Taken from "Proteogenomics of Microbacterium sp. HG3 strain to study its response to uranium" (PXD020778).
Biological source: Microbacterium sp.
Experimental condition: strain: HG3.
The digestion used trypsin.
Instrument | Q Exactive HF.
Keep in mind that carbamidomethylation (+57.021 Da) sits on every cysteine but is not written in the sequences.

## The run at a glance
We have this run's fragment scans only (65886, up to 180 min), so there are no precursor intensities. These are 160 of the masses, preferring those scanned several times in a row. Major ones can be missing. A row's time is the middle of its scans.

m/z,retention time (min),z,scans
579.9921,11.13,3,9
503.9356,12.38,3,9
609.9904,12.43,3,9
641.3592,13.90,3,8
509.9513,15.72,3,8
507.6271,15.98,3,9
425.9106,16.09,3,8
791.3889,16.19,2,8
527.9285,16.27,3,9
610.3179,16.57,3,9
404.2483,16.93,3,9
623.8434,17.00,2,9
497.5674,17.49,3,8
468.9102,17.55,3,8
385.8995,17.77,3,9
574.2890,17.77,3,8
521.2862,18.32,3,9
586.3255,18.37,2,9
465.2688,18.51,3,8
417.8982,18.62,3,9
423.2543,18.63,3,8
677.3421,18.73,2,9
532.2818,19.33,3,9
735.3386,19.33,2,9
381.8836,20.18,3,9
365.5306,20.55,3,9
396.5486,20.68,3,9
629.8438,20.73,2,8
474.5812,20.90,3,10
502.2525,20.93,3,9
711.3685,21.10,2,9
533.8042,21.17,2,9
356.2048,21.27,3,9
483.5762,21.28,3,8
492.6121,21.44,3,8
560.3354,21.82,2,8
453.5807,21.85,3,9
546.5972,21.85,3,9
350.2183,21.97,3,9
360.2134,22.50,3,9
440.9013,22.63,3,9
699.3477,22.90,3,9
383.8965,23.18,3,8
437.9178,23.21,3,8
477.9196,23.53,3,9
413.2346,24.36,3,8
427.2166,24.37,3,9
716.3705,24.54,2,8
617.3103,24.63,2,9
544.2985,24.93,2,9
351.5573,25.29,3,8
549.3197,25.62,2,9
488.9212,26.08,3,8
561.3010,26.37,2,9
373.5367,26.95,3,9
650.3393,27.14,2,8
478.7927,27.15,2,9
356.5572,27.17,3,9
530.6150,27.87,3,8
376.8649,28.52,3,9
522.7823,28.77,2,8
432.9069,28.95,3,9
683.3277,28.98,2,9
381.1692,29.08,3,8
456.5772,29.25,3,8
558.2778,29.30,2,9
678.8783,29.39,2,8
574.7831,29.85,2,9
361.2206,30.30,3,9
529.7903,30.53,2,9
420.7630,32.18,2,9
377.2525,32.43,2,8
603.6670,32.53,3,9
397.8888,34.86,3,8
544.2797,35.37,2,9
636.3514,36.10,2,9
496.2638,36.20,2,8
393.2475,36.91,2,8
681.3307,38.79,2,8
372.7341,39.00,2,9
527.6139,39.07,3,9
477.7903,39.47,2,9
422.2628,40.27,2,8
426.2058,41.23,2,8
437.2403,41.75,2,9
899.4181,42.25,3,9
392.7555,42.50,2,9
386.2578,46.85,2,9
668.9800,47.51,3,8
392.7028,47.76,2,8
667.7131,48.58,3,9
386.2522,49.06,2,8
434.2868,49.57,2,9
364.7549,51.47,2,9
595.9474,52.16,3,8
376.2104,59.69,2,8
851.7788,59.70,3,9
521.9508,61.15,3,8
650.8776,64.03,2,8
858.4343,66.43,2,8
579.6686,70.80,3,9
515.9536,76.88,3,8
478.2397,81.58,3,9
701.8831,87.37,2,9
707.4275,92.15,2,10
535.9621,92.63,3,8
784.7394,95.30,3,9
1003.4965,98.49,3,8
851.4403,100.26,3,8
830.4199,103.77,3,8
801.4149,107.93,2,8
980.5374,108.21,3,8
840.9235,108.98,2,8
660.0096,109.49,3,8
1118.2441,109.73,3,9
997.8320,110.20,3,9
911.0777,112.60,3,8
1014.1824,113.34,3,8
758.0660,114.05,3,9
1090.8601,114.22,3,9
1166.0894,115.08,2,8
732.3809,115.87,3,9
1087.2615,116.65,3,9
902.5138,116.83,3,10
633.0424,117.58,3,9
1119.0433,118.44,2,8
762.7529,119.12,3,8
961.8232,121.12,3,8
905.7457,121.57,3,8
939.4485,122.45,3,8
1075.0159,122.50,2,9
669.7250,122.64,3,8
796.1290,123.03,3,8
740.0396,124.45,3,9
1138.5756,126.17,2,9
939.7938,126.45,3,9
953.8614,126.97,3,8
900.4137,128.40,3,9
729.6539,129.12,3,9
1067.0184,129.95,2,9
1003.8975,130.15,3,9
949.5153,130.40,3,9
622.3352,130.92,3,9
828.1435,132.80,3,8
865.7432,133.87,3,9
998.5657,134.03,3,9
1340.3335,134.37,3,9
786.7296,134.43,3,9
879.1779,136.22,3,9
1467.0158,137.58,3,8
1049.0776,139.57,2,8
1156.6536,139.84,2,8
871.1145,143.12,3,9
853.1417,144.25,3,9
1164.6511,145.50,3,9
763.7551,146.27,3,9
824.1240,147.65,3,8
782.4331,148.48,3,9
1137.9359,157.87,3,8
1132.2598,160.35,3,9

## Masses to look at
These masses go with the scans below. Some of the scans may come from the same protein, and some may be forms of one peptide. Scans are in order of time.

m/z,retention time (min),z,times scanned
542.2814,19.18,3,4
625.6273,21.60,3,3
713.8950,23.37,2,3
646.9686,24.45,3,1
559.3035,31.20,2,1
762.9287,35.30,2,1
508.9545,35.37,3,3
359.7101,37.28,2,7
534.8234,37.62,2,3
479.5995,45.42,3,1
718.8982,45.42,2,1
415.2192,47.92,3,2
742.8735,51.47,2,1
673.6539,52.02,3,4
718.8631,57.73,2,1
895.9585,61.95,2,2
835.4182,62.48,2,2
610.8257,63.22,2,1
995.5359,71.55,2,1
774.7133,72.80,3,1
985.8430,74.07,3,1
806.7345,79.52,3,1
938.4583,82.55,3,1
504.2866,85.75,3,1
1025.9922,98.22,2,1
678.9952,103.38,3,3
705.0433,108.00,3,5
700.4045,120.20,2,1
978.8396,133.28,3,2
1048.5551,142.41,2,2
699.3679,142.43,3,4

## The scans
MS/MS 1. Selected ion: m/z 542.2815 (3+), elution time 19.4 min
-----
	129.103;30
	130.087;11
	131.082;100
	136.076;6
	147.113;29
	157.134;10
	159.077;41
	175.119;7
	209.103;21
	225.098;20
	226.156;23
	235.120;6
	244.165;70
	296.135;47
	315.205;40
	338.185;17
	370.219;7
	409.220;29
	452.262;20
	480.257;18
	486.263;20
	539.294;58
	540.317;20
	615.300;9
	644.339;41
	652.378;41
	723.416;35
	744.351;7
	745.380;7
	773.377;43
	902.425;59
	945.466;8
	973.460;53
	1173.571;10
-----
Possible peptides:
* SATRIDEEALSHAPK [99%]
Fragment ions: y1 = 147.113, y2 = 244.165, y3 = 315.205, y4 = 452.262, y5 = 539.294, y6 = 652.378, y7 = 723.416, b2 = 159.077, b6 = 644.339, b7 = 773.377, b8 = 902.425, b9 = 973.460, b11 = 1173.571, y1-H2O = 129.103, y1-NH3 = 130.087, y2-H2O = 226.156, a2 = 131.082, a7 = 745.380, a9 = 945.466, int. HA = 209.103, int. SH = 225.098, int. SHA = 296.135, int. LSH = 338.185, int. ALSH = 409.220

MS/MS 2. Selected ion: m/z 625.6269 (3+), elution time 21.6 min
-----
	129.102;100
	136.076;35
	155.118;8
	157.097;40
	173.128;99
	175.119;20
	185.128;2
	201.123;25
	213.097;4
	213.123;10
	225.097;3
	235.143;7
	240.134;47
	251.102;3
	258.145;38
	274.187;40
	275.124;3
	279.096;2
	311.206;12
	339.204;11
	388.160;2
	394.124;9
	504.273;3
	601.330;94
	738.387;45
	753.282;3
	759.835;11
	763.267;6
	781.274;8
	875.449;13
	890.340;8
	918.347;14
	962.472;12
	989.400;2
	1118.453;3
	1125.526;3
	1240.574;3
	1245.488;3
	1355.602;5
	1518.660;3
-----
Possible peptides:
* GVTVYDDYSHHPTEVR [99%]
Fragment ions: y1 = 175.119, y2 = 274.187, y4 = 504.273, y5 = 601.330, y6 = 738.387, y7 = 875.449, y8 = 962.472, y10 = 1240.574, y11 = 1355.602, y12 = 1518.660, y12++ = 759.835, b2 = 157.097, b3 = 258.145, b3-H2O = 240.134, b4-H2O = 339.204, a2 = 129.102, int. VT-CO = 173.128, int. VT = 201.123, int. SH = 225.097, int. YS = 251.102, int. HH = 275.124, int. YD = 279.096, int. YSH = 388.160, int. YDD = 394.124, imm. Y = 136.076

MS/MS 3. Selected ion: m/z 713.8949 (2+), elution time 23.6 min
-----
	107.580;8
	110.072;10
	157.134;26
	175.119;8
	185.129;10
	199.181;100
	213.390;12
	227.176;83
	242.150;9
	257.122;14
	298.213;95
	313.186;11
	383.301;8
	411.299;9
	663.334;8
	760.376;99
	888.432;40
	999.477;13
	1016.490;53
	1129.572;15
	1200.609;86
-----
Possible peptides:
* IIAIQQPHTYSR [99%]
Fragment ions: y1 = 175.119, y6 = 760.376, y7 = 888.432, y8 = 1016.490, y9 = 1129.572, y10 = 1200.609, b2 = 227.176, b3 = 298.213, b4 = 411.299, y8-NH3 = 999.477, a2 = 199.181, a4 = 383.301, int. IA-CO = 157.134, int. IA = 185.129, int. IQ = 242.150, int. QQ = 257.122, int. AIQ = 313.186, imm. H = 110.072

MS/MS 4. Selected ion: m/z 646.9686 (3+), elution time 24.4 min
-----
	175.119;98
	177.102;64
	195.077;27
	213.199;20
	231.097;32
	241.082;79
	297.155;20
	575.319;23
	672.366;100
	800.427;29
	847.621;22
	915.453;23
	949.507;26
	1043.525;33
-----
Possible peptides:
* EEGFPAQHQDQPGLTER [90%]
Fragment ions: y1 = 175.119, y5 = 575.319, y6 = 672.366, y7 = 800.427, y8 = 915.453, y9 = 1043.525, b2-H2O = 241.082, a2 = 231.097, int. PAQ = 297.155

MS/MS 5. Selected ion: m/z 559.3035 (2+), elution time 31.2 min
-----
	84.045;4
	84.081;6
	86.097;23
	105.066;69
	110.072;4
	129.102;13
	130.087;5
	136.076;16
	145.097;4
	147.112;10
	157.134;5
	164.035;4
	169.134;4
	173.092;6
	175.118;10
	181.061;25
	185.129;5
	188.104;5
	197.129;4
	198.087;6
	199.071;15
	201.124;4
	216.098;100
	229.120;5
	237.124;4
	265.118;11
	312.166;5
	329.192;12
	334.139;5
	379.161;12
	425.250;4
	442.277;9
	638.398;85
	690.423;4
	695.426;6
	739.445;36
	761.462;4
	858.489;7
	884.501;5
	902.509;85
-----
Possible peptides:
* SQYTPVLGPR [50%]
* SQYTPVIGPR [50%]
The sequence fits with Ile and with Leu.
Fragment ions (first sequence): y1 = 175.118, y3 = 329.192, y4 = 442.277, y6 = 638.398, y7 = 739.445, y8 = 902.509, b2 = 216.098, b3 = 379.161, y3-NH3 = 312.166, y4-NH3 = 425.250, y8-H2O = 884.501, b2-H2O = 198.087, b2-NH3 = 199.071, a2 = 188.104, int. PV-CO = 169.134, int. PV = 197.129, int. YT-CO = 237.124, int. YT = 265.118, imm. Q-NH3 = 84.045, imm. L/I = 86.097, imm. Y = 136.076

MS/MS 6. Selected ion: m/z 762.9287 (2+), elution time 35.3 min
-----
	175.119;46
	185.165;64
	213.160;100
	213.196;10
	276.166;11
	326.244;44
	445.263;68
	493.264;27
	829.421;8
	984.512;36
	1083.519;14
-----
Possible peptides:
* IVLVDGPVTADGGRR [90%]
Fragment ions: y1 = 175.119, y4 = 445.263, y10++ = 493.264, b2 = 213.160, b3 = 326.244, y11-NH3 = 1083.519, a2 = 185.165

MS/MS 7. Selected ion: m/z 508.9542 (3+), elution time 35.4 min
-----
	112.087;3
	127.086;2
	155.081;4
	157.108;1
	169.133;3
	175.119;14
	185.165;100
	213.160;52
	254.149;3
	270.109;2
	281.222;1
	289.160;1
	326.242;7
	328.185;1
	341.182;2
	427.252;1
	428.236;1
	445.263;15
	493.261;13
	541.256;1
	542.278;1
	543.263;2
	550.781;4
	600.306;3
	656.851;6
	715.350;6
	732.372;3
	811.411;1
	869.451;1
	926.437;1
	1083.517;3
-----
The same neutral mass as scan 6, at another charge and at about the same time. Shared peaks include that scan's b2, b3, y1, y4 and y10++.
Possible peptides:
* IVLVDGPVTADGGRR [99%]
Fragment ions: y1 = 175.119, y4 = 445.263, y7 = 732.372, y10++ = 493.261, y12++ = 600.306, y13++ = 656.851, b2 = 213.160, b3 = 326.242, y1-H2O = 157.108, y4-H2O = 427.252, y4-NH3 = 428.236, y5-H2O = 542.278, y5-NH3 = 543.263, y7-NH3 = 715.350, y11-NH3 = 1083.517, a2 = 185.165, int. GP-CO = 127.086, int. GP = 155.081, int. GPV = 254.149, int. DGP = 270.109, int. LVD = 328.185, imm. R-NH3 = 112.087

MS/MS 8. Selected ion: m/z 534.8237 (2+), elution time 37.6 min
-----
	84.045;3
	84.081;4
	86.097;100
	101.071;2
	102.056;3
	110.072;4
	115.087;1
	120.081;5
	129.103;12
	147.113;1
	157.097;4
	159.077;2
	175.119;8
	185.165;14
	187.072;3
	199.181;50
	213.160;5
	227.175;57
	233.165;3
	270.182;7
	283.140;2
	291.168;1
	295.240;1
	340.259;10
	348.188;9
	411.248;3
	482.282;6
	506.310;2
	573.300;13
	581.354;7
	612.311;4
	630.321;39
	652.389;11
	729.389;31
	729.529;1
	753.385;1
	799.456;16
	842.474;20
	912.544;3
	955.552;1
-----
Possible peptides:
* LLIVGPQGSGK [99%]
Fragment ions: y1 = 147.113, y3 = 291.168, y4 = 348.188, y6 = 573.300, y7 = 630.321, y8 = 729.389, y9 = 842.474, y10 = 955.552, b2 = 227.175, b3 = 340.259, y1-H2O = 129.103, y7-H2O = 612.311, a2 = 199.181, int. VG = 157.097, int. IV-CO = 185.165, int. IV = 213.160, int. IVG = 270.182, int. GPQ = 283.140, imm. Q-NH3 = 84.045, imm. K-NH3 = 84.081, imm. L/I = 86.097, imm. Q = 101.071

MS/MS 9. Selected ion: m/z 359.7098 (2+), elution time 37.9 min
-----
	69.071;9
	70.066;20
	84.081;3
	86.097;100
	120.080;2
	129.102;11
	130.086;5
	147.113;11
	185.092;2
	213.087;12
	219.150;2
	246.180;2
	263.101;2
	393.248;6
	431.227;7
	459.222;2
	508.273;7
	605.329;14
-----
Possible peptides: no reliable match

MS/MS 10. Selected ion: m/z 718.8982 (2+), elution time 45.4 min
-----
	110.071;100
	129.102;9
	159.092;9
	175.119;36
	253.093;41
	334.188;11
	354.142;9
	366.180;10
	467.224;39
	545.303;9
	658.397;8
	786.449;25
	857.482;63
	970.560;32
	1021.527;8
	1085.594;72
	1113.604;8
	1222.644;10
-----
Possible peptides:
* LTHDIAQLEQLR [75%]
* ITHDIAQLEQLR [25%]
The sequence fits with Ile and with Leu.
Fragment ions (first sequence): y1 = 175.119, y4 = 545.303, y5 = 658.397, y6 = 786.449, y7 = 857.482, y8 = 970.560, y9 = 1085.594, y10 = 1222.644, b4 = 467.224, b9 = 1021.527, b3-H2O = 334.188, int. HD = 253.093, int. THD = 354.142, int. HDI = 366.180, imm. H = 110.071

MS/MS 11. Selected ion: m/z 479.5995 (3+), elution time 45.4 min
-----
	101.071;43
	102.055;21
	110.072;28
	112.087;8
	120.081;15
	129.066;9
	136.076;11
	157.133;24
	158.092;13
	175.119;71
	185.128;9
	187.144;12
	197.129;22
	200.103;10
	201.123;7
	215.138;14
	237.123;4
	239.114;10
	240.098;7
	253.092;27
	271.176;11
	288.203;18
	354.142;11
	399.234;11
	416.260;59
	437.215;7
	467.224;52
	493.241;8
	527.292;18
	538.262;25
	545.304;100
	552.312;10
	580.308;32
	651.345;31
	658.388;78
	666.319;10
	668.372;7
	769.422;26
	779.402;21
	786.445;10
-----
Possible peptides:
* LTHDIAQLEQLR [75%]
* ITHDIAQLEQLR [25%]
The sequence fits with Ile and with Leu.
Fragment ions (first sequence): y1 = 175.119, y2 = 288.203, y3 = 416.260, y4 = 545.304, y5 = 658.388, y6 = 786.445, b2 = 215.138, b4 = 467.224, b5 = 580.308, b6 = 651.345, b7 = 779.402, y1-NH3 = 158.092, y2-NH3 = 271.176, y3-NH3 = 399.234, y4-H2O = 527.292, y6-NH3 = 769.422, b2-H2O = 197.129, a2 = 187.144, a5 = 552.312, int. IA-CO = 157.133, int. IA = 185.128, int. AQ = 200.103, int. TH = 239.114, int. HD = 253.092, int. THD = 354.142, int. HDIA = 437.215, imm. Q = 101.071, imm. E = 102.055, imm. H = 110.072, imm. R-NH3 = 112.087

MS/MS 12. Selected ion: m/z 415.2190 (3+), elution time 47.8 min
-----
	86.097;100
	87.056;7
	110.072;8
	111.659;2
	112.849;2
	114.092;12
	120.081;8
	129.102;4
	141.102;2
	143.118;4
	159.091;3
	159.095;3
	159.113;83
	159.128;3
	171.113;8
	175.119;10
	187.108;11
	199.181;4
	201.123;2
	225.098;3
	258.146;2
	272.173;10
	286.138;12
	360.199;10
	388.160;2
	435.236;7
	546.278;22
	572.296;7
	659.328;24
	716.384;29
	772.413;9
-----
Possible peptides:
* SVGDLLSHYPR [99%]
Fragment ions: y1 = 175.119, y2 = 272.173, y3 = 435.236, y4 = 572.296, y5 = 659.328, y6 = 772.413, b2 = 187.108, a2 = 159.113, int. LS = 201.123, int. SH = 225.098, int. SHY = 388.160, imm. L/I = 86.097, imm. H = 110.072

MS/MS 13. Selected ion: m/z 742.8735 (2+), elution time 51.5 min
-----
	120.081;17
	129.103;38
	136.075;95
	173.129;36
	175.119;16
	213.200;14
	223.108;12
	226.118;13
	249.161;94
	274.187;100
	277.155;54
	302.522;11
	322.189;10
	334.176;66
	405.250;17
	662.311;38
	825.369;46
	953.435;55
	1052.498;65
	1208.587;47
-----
Possible peptides:
* YLGVVQYGESDVR [99%]
Fragment ions: y1 = 175.119, y2 = 274.187, y6 = 662.311, y7 = 825.369, y8 = 953.435, y9 = 1052.498, y11 = 1208.587, b2 = 277.155, b3 = 334.176, a2 = 249.161, imm. Y = 136.075

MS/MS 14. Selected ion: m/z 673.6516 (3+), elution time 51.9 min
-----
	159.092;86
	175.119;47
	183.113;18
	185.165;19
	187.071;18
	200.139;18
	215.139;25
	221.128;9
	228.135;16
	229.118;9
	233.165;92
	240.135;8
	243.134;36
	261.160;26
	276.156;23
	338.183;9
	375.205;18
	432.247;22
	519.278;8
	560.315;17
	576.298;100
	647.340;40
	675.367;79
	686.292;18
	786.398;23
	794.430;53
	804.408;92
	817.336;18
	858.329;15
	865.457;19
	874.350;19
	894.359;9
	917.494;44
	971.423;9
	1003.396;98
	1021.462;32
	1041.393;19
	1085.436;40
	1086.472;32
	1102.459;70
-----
Possible peptides:
* TFGHENMGEVIEVGSGVEK [99%]
Fragment ions: y2 = 276.156, y4 = 432.247, y5 = 519.278, y6 = 576.298, y7 = 675.367, y7++ = 338.183, y8 = 804.408, y9 = 917.494, b6 = 686.292, b7 = 817.336, b8 = 874.350, b9 = 1003.396, b10 = 1102.459, y8-H2O = 786.398, b10-NH3 = 1085.436, a2 = 221.128, int. GE = 187.071, int. IE-CO = 215.139, int. EV = 229.118, int. IE = 243.134

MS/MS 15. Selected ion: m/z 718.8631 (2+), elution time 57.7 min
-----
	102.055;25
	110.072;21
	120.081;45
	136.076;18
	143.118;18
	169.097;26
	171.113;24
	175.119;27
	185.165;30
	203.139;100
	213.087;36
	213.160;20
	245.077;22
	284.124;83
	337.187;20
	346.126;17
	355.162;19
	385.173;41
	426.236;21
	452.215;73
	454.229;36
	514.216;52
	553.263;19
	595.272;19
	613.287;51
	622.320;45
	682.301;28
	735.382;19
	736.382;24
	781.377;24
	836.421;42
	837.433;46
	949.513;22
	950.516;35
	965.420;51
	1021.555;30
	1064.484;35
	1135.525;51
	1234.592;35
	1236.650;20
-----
Possible peptides:
* VAPDAPAPATDEVIA [90%]
Fragment ions: y2 = 203.139, b2 = 171.113, b5 = 454.229, b7 = 622.320, b12 = 1135.525, b13 = 1234.592, a2 = 143.118, a5 = 426.236, int. APD = 284.124, int. APAP = 337.187, int. TDE = 346.126, int. APDA = 355.162, int. PATD = 385.173, int. PDAPA = 452.215, int. PATDE = 514.216, int. PAPATD = 553.263, int. PATDEV = 613.287, imm. E = 102.055

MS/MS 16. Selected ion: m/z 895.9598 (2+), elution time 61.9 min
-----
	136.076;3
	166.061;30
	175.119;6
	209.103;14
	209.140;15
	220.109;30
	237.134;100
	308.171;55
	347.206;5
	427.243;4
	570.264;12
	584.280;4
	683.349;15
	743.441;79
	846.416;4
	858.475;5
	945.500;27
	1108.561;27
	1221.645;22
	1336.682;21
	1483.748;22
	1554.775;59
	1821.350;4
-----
Possible peptides:
* VHAFDLYSDPVTVATR [99%]
Fragment ions: y1 = 175.119, y3 = 347.206, y7 = 743.441, y8 = 858.475, y9 = 945.500, y10 = 1108.561, y11 = 1221.645, y12 = 1336.682, y13 = 1483.748, y14 = 1554.775, b2 = 237.134, b3 = 308.171, b5 = 570.264, b6 = 683.349, b7 = 846.416, a2 = 209.140, int. HA = 209.103, imm. Y = 136.076

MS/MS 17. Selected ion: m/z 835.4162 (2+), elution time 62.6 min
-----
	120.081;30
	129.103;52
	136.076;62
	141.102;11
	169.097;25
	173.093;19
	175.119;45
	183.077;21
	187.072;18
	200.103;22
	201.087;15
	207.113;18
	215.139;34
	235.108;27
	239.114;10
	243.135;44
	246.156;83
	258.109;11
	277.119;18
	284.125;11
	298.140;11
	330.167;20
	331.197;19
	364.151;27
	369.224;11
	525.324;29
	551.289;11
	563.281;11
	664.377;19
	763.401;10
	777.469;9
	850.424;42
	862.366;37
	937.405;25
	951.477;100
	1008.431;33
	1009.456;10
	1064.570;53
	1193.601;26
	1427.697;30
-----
Possible peptides:
* LESFEITSTVASETR [99%]
Fragment ions: y1 = 175.119, y5 = 563.281, y7 = 763.401, y8 = 850.424, y9 = 951.477, y10 = 1064.570, y11 = 1193.601, y13 = 1427.697, b2 = 243.135, b3 = 330.167, a2 = 215.139, int. SF-CO = 207.113, int. SF = 235.108, int. FE = 277.119, int. ESF = 364.151, imm. F = 120.081

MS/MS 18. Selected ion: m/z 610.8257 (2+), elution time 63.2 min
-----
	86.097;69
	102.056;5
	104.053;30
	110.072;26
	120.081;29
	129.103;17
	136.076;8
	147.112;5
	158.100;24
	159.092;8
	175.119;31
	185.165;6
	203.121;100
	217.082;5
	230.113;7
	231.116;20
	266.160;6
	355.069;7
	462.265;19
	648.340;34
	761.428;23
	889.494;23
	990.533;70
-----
Possible peptides:
* MVTGALWSVTR [99%]
Fragment ions: y1 = 175.119, y4 = 462.265, y5 = 648.340, y6 = 761.428, y8 = 889.494, y9 = 990.533, b2 = 231.116, a2 = 203.121, int. TGA = 230.113, imm. L/I = 86.097, imm. M = 104.053, imm. W = 159.092

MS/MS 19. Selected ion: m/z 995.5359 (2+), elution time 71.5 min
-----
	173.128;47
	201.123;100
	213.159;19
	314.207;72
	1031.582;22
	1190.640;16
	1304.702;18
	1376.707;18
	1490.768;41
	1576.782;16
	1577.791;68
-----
Possible peptides:
* TVLVSGGADSASGALVSAASLR as its M+1 isotope [60%]
Fragment ions: y11 = 1031.582, y18 = 1576.782, b2 = 201.123, b3 = 314.207, a2 = 173.128, int. VL = 213.159, y18 isotope = 1577.791

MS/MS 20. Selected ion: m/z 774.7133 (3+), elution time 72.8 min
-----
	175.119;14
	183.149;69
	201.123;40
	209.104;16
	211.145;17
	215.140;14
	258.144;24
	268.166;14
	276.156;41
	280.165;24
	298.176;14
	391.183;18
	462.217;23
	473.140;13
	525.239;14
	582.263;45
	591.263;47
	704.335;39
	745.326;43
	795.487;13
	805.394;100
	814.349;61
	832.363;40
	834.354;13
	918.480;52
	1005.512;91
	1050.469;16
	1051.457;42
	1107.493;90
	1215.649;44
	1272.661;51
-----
Possible peptides:
* HATSQGYSFAGPLSITLEADEK [99%]
Fragment ions: y2 = 276.156, y3 = 391.183, y4 = 462.217, y5 = 591.263, y7 = 805.394, y8 = 918.480, y9 = 1005.512, y11 = 1215.649, y12 = 1272.661, b2 = 209.104, b5 = 525.239, b6 = 582.263, b7 = 745.326, b8 = 832.363, b10 = 1050.469, b11 = 1107.493, y2-H2O = 258.144, b8-H2O = 814.349, int. PL-CO = 183.149, int. LS = 201.123, int. PL = 211.145, int. IT = 215.140, int. GPL = 268.166, int. PLS-H2O = 280.165, int. PLS = 298.176

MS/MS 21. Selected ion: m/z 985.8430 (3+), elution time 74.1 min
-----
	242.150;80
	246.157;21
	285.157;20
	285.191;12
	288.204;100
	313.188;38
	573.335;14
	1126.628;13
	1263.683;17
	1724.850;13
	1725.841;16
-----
Possible peptides:
* AVAAASTPVVSAIGHENDHPLLDDVADLR as its M+2 isotope [60%]
Fragment ions: y2 = 288.204, y5 = 573.335, y10 = 1126.628, y11 = 1263.683, b3 = 242.150, b4 = 313.188, a4 = 285.191

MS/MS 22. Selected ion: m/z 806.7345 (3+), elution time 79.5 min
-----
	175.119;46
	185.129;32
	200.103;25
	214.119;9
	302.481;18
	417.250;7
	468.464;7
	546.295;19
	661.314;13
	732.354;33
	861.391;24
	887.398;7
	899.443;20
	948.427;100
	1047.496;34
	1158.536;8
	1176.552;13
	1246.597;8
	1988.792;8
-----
Possible peptides:
* IATSDLGSATIAAAQVSEADELER [90%]
Fragment ions: y1 = 175.119, y3 = 417.250, y4 = 546.295, y5 = 661.314, y6 = 732.354, y7 = 861.391, y8 = 948.427, y9 = 1047.496, y11 = 1246.597, b2 = 185.129, y10-NH3 = 1158.536, b10-H2O = 899.443, int. AQ = 200.103, int. AAA = 214.119

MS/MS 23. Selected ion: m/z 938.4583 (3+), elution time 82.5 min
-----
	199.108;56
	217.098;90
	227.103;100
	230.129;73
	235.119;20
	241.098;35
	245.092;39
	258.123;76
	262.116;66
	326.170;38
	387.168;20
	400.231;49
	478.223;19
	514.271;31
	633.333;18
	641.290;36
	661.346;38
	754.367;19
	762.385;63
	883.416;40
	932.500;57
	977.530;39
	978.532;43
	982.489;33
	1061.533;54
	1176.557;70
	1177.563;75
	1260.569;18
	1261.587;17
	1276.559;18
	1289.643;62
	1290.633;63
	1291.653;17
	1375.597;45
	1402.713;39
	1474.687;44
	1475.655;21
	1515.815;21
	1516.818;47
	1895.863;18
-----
Possible peptides:
* WAETCEPGEHVLIIDEGLTFNPQR as its M+2 isotope [99%]
Fragment ions: y3 = 400.231, y4 = 514.271, y5 = 661.346, y6 = 762.385, y8 = 932.500, y9 = 1061.533, y10 = 1176.557, y11 = 1289.643, y12 = 1402.713, y13 = 1515.815, b2 = 258.123, b3 = 387.168, a2 = 230.129, int. PGEHVL = 633.333, y10 isotope = 1177.563, y13 isotope = 1516.818

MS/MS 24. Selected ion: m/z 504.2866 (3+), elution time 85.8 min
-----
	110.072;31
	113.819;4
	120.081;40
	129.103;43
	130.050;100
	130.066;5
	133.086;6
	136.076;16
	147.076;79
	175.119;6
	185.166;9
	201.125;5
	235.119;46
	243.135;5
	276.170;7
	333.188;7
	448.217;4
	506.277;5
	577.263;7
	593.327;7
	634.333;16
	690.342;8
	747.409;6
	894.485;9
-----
Possible peptides:
* HPSLAQIFKEVIQ as its M+1 isotope [90%]
Fragment ions: y1 = 147.076, b2 = 235.119, b5 = 506.277, b6 = 634.333, b7 = 747.409, b8 = 894.485, y1-NH3 = 130.050, y2-NH3 = 243.135, int. SL = 201.125, int. FK = 276.170, imm. H = 110.072, imm. F = 120.081

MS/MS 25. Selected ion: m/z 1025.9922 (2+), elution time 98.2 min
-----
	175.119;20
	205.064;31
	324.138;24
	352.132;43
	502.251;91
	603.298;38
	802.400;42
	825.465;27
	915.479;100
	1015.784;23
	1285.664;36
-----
Possible peptides:
* M[Oxidation]GFAEDVEQILAQTPEEK [90%]
Fragment ions: y4 = 502.251, y5 = 603.298, y7 = 802.400, y8 = 915.479, y11 = 1285.664, b2 = 205.064, b3 = 352.132, a3 = 324.138

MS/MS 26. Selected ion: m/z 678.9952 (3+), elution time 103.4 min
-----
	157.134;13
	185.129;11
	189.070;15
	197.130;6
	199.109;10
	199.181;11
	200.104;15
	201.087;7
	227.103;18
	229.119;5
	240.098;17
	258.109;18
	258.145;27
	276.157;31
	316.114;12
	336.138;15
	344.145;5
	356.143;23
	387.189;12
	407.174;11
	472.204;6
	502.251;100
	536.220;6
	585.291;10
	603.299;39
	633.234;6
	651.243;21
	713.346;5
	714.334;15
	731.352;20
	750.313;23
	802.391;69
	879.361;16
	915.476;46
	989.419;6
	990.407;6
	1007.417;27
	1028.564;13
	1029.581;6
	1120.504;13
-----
Relative to scan 25, this peptide measures about 16.01 Da lighter. The peaks in common include scan 25's y4, y5, y7 and y8.
Possible peptides:
* MGFAEDVEQILAQTPEEK [99%]
Fragment ions: y2 = 276.157, y4 = 502.251, y5 = 603.299, y6 = 731.352, y7 = 802.391, y8 = 915.476, y9 = 1028.564, b2 = 189.070, b3 = 336.138, b4 = 407.174, b5 = 536.220, b6 = 651.243, b7 = 750.313, b8 = 879.361, b9 = 1007.417, b10 = 1120.504, y2-H2O = 258.145, y3-H2O = 387.189, y5-H2O = 585.291, y6-H2O = 713.346, y6-NH3 = 714.334, b6-H2O = 633.234, b9-H2O = 989.419, b9-NH3 = 990.407, int. LA-CO = 157.134, int. LA = 185.129, int. TP = 199.109, int. AQ = 200.104, int. AE = 201.087, int. PE = 227.103, int. VE = 229.119, int. EQ-H2O = 240.098, int. EQ = 258.109, int. AED = 316.114, int. EDV = 344.145, int. PEE = 356.143, int. DVEQ = 472.204

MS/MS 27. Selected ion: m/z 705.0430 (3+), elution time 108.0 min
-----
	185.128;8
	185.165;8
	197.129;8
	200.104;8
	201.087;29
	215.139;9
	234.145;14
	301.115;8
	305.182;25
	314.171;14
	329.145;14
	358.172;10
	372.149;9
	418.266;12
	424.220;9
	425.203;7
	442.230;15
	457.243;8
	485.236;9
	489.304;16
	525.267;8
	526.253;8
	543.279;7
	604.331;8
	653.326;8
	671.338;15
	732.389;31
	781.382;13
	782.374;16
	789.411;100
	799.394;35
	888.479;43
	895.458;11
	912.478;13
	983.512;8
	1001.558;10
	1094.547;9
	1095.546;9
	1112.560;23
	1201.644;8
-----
Possible peptides:
* QAEITQQIAEIVGGADALASK [99%]
Fragment ions: y2 = 234.145, y3 = 305.182, y4 = 418.266, y5 = 489.304, y6 = 604.331, y8 = 732.389, y9 = 789.411, y10 = 888.479, y11 = 1001.558, y13 = 1201.644, b2 = 200.104, b3 = 329.145, b4 = 442.230, b5 = 543.279, b6 = 671.338, b7 = 799.394, b8 = 912.478, b9 = 983.512, b10 = 1112.560, b4-H2O = 424.220, b4-NH3 = 425.203, b5-H2O = 525.267, b5-NH3 = 526.253, b6-H2O = 653.326, b7-H2O = 781.382, b7-NH3 = 782.374, b8-NH3 = 895.458, b10-H2O = 1094.547, int. IA = 185.128, int. IT-H2O = 197.129, int. AE = 201.087, int. IT = 215.139, int. GGAD = 301.115, int. AEI = 314.171, int. TQQ = 358.172, b10-H2O isotope = 1095.546

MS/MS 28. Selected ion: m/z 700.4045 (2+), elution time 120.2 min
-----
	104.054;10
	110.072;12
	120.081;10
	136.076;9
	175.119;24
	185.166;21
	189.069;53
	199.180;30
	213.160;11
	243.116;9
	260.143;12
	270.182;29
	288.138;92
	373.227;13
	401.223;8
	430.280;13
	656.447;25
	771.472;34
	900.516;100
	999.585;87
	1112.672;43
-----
Possible peptides:
* MGVLVEDLLALAR [99%]
Fragment ions: y1 = 175.119, y4 = 430.280, y6 = 656.447, y7 = 771.472, y8 = 900.516, y9 = 999.585, y10 = 1112.672, b2 = 189.069, b3 = 288.138, b4 = 401.223, a3 = 260.143, a4 = 373.227, int. VL-CO = 185.166, int. VL = 213.160, int. GVL = 270.182, imm. M = 104.054

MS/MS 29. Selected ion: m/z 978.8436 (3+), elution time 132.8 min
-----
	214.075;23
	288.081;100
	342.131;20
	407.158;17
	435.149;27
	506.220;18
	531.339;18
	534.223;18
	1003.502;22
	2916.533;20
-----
Possible peptides:
* DGDFVVTLGCGNVYQIIPQVLDSLRR [60%]
Fragment ions: y4 = 531.339, b3 = 288.081, b4 = 435.149, b5 = 534.223, a4 = 407.158

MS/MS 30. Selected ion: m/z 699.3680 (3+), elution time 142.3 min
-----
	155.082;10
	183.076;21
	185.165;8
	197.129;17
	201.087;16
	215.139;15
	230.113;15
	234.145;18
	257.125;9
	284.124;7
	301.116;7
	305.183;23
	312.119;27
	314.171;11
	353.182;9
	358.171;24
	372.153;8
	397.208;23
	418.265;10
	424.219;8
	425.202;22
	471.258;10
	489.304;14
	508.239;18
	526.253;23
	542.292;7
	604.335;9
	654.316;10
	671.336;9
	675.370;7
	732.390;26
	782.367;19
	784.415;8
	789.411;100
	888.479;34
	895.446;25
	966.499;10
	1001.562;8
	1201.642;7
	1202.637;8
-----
Relative to scan 27, the neutral mass is about 17.02 Da lighter. Shared peaks include that scan's y4, y5, y6, y8, y9, y10, y11 and y13. Moved by the same mass: scan 27's b2 to 183.076, b3 to 312.119, b4 to 425.202, b5 to 526.253, b6 to 654.316.
Possible peptides:
* [Gln->pyro-Glu]-QAEITQQIAEIVGGADALASK [99%]
Fragment ions: y2 = 234.145, y3 = 305.183, y4 = 418.265, y5 = 489.304, y6 = 604.335, y7 = 675.370, y8 = 732.390, y9 = 789.411, y10 = 888.479, y11 = 1001.562, y13 = 1201.642, b2 = 183.076, b3 = 312.119, b4 = 425.202, b5 = 526.253, b6 = 654.316, b7 = 782.367, b8 = 895.446, b9 = 966.499, b5-H2O = 508.239, a2 = 155.082, a3 = 284.124, a4 = 397.208, int. IT-H2O = 197.129, int. AE = 201.087, int. IT = 215.139, int. TQ = 230.113, int. QQ = 257.125, int. GGAD = 301.116, int. AEI = 314.171, int. TQQ = 358.171, int. ITQQ = 471.258, y13 isotope = 1202.637

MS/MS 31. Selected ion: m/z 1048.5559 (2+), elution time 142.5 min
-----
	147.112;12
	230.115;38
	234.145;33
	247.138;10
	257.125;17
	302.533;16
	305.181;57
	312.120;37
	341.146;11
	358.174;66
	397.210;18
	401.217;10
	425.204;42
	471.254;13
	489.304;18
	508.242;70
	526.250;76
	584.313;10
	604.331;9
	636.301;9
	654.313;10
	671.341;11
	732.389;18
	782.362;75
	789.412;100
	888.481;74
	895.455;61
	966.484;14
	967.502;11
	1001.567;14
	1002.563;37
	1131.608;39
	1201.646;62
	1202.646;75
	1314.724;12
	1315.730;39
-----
The same neutral mass as scan 30, in a different charge state and at about the same time. The peaks in common include scan 30's y3, y5, y6, y8, y9, y10, y11 and y13.
Possible peptides:
* [Gln->pyro-Glu]-QAEITQQIAEIVGGADALASK [90%]
Fragment ions: y1 = 147.112, y2 = 234.145, y3 = 305.181, y5 = 489.304, y6 = 604.331, y8 = 732.389, y9 = 789.412, y10 = 888.481, y11 = 1001.567, y13 = 1201.646, y14 = 1314.724, b3 = 312.120, b4 = 425.204, b5 = 526.250, b6 = 654.313, b7 = 782.362, b8 = 895.455, b9 = 966.484, b5-H2O = 508.242, b6-H2O = 636.301, a4 = 397.210, int. TQ = 230.115, int. QQ = 257.125, int. TQQ = 358.174, int. ITQQ = 471.254, y13 isotope = 1202.646

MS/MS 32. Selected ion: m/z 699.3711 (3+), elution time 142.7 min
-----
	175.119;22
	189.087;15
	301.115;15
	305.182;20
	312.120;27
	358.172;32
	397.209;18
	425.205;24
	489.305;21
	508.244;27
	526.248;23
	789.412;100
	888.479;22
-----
The same neutral mass as scan 31, in a different charge state and at about the same time. The peaks in common include that scan's b3, b4, b5, y3, y5, y9 and y10.
Possible peptides:
* [Gln->pyro-Glu]-QAEITQQIAEIVGGADALASK [90%]
Fragment ions: y3 = 305.182, y5 = 489.305, y9 = 789.412, y10 = 888.479, b3 = 312.120, b4 = 425.205, b5 = 526.248, b5-H2O = 508.244, a4 = 397.209, int. GGAD = 301.115, int. TQQ = 358.172

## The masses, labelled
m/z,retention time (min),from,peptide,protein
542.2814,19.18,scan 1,SATRIDEEALSHAPK,-
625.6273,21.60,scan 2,GVTVYDDYSHHPTEVR,murC
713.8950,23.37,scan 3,IIAIQQPHTYSR,murC
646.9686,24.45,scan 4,EEGFPAQHQDQPGLTER,-
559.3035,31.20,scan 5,SQYTPVLGPR (I or L uncertain),-
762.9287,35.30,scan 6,IVLVDGPVTADGGRR,-
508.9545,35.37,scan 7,IVLVDGPVTADGGRR,-
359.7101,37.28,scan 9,unlabelled,-
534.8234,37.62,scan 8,LLIVGPQGSGK,Adenylate kinase (A0ACD4B474)
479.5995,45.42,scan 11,LTHDIAQLEQLR (I or L uncertain),xseA
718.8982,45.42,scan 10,LTHDIAQLEQLR (I or L uncertain),xseA
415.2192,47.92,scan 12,SVGDLLSHYPR,-
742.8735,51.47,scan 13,YLGVVQYGESDVR,-
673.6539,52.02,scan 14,TFGHENMGEVIEVGSGVEK,-
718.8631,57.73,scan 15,VAPDAPAPATDEVIA,-
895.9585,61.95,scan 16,VHAFDLYSDPVTVATR,-
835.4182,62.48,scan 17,LESFEITSTVASETR,-
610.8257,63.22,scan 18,MVTGALWSVTR,-
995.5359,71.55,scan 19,TVLVSGGADSASGALVSAASLR as its M+1 isotope (uncertain),-
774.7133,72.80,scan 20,HATSQGYSFAGPLSITLEADEK,-
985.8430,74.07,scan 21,AVAAASTPVVSAIGHENDHPLLDDVADLR as its M+2 isotope (uncertain),"xseA, if the peptide is right"
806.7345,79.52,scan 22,IATSDLGSATIAAAQVSEADELER,-
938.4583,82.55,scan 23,WAETCEPGEHVLIIDEGLTFNPQR as its M+2 isotope,-
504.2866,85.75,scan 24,HPSLAQIFKEVIQ as its M+1 isotope,-
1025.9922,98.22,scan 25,M[Oxidation]GFAEDVEQILAQTPEEK,-
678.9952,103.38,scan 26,MGFAEDVEQILAQTPEEK,-
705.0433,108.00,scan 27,QAEITQQIAEIVGGADALASK,-
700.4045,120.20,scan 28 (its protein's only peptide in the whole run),MGVLVEDLLALAR,histidine kinase (A0AAJ5SH33) (rests on one peptide)
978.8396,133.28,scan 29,DGDFVVTLGCGNVYQIIPQVLDSLRR (uncertain),"murC, if the peptide is right"
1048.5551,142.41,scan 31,[Gln->pyro-Glu]-QAEITQQIAEIVGGADALASK,-
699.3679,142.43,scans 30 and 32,[Gln->pyro-Glu]-QAEITQQIAEIVGGADALASK,-

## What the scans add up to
- Scans 2 and 3: 2 peptides of UDP-N-acetylmuramate--L-alanine ligase (murC, A0AAD3X627, Microbacterium maritypicum). These scans cover residues 327-342 and 357-368 of its 466 residues. Scan 29 may belong here too.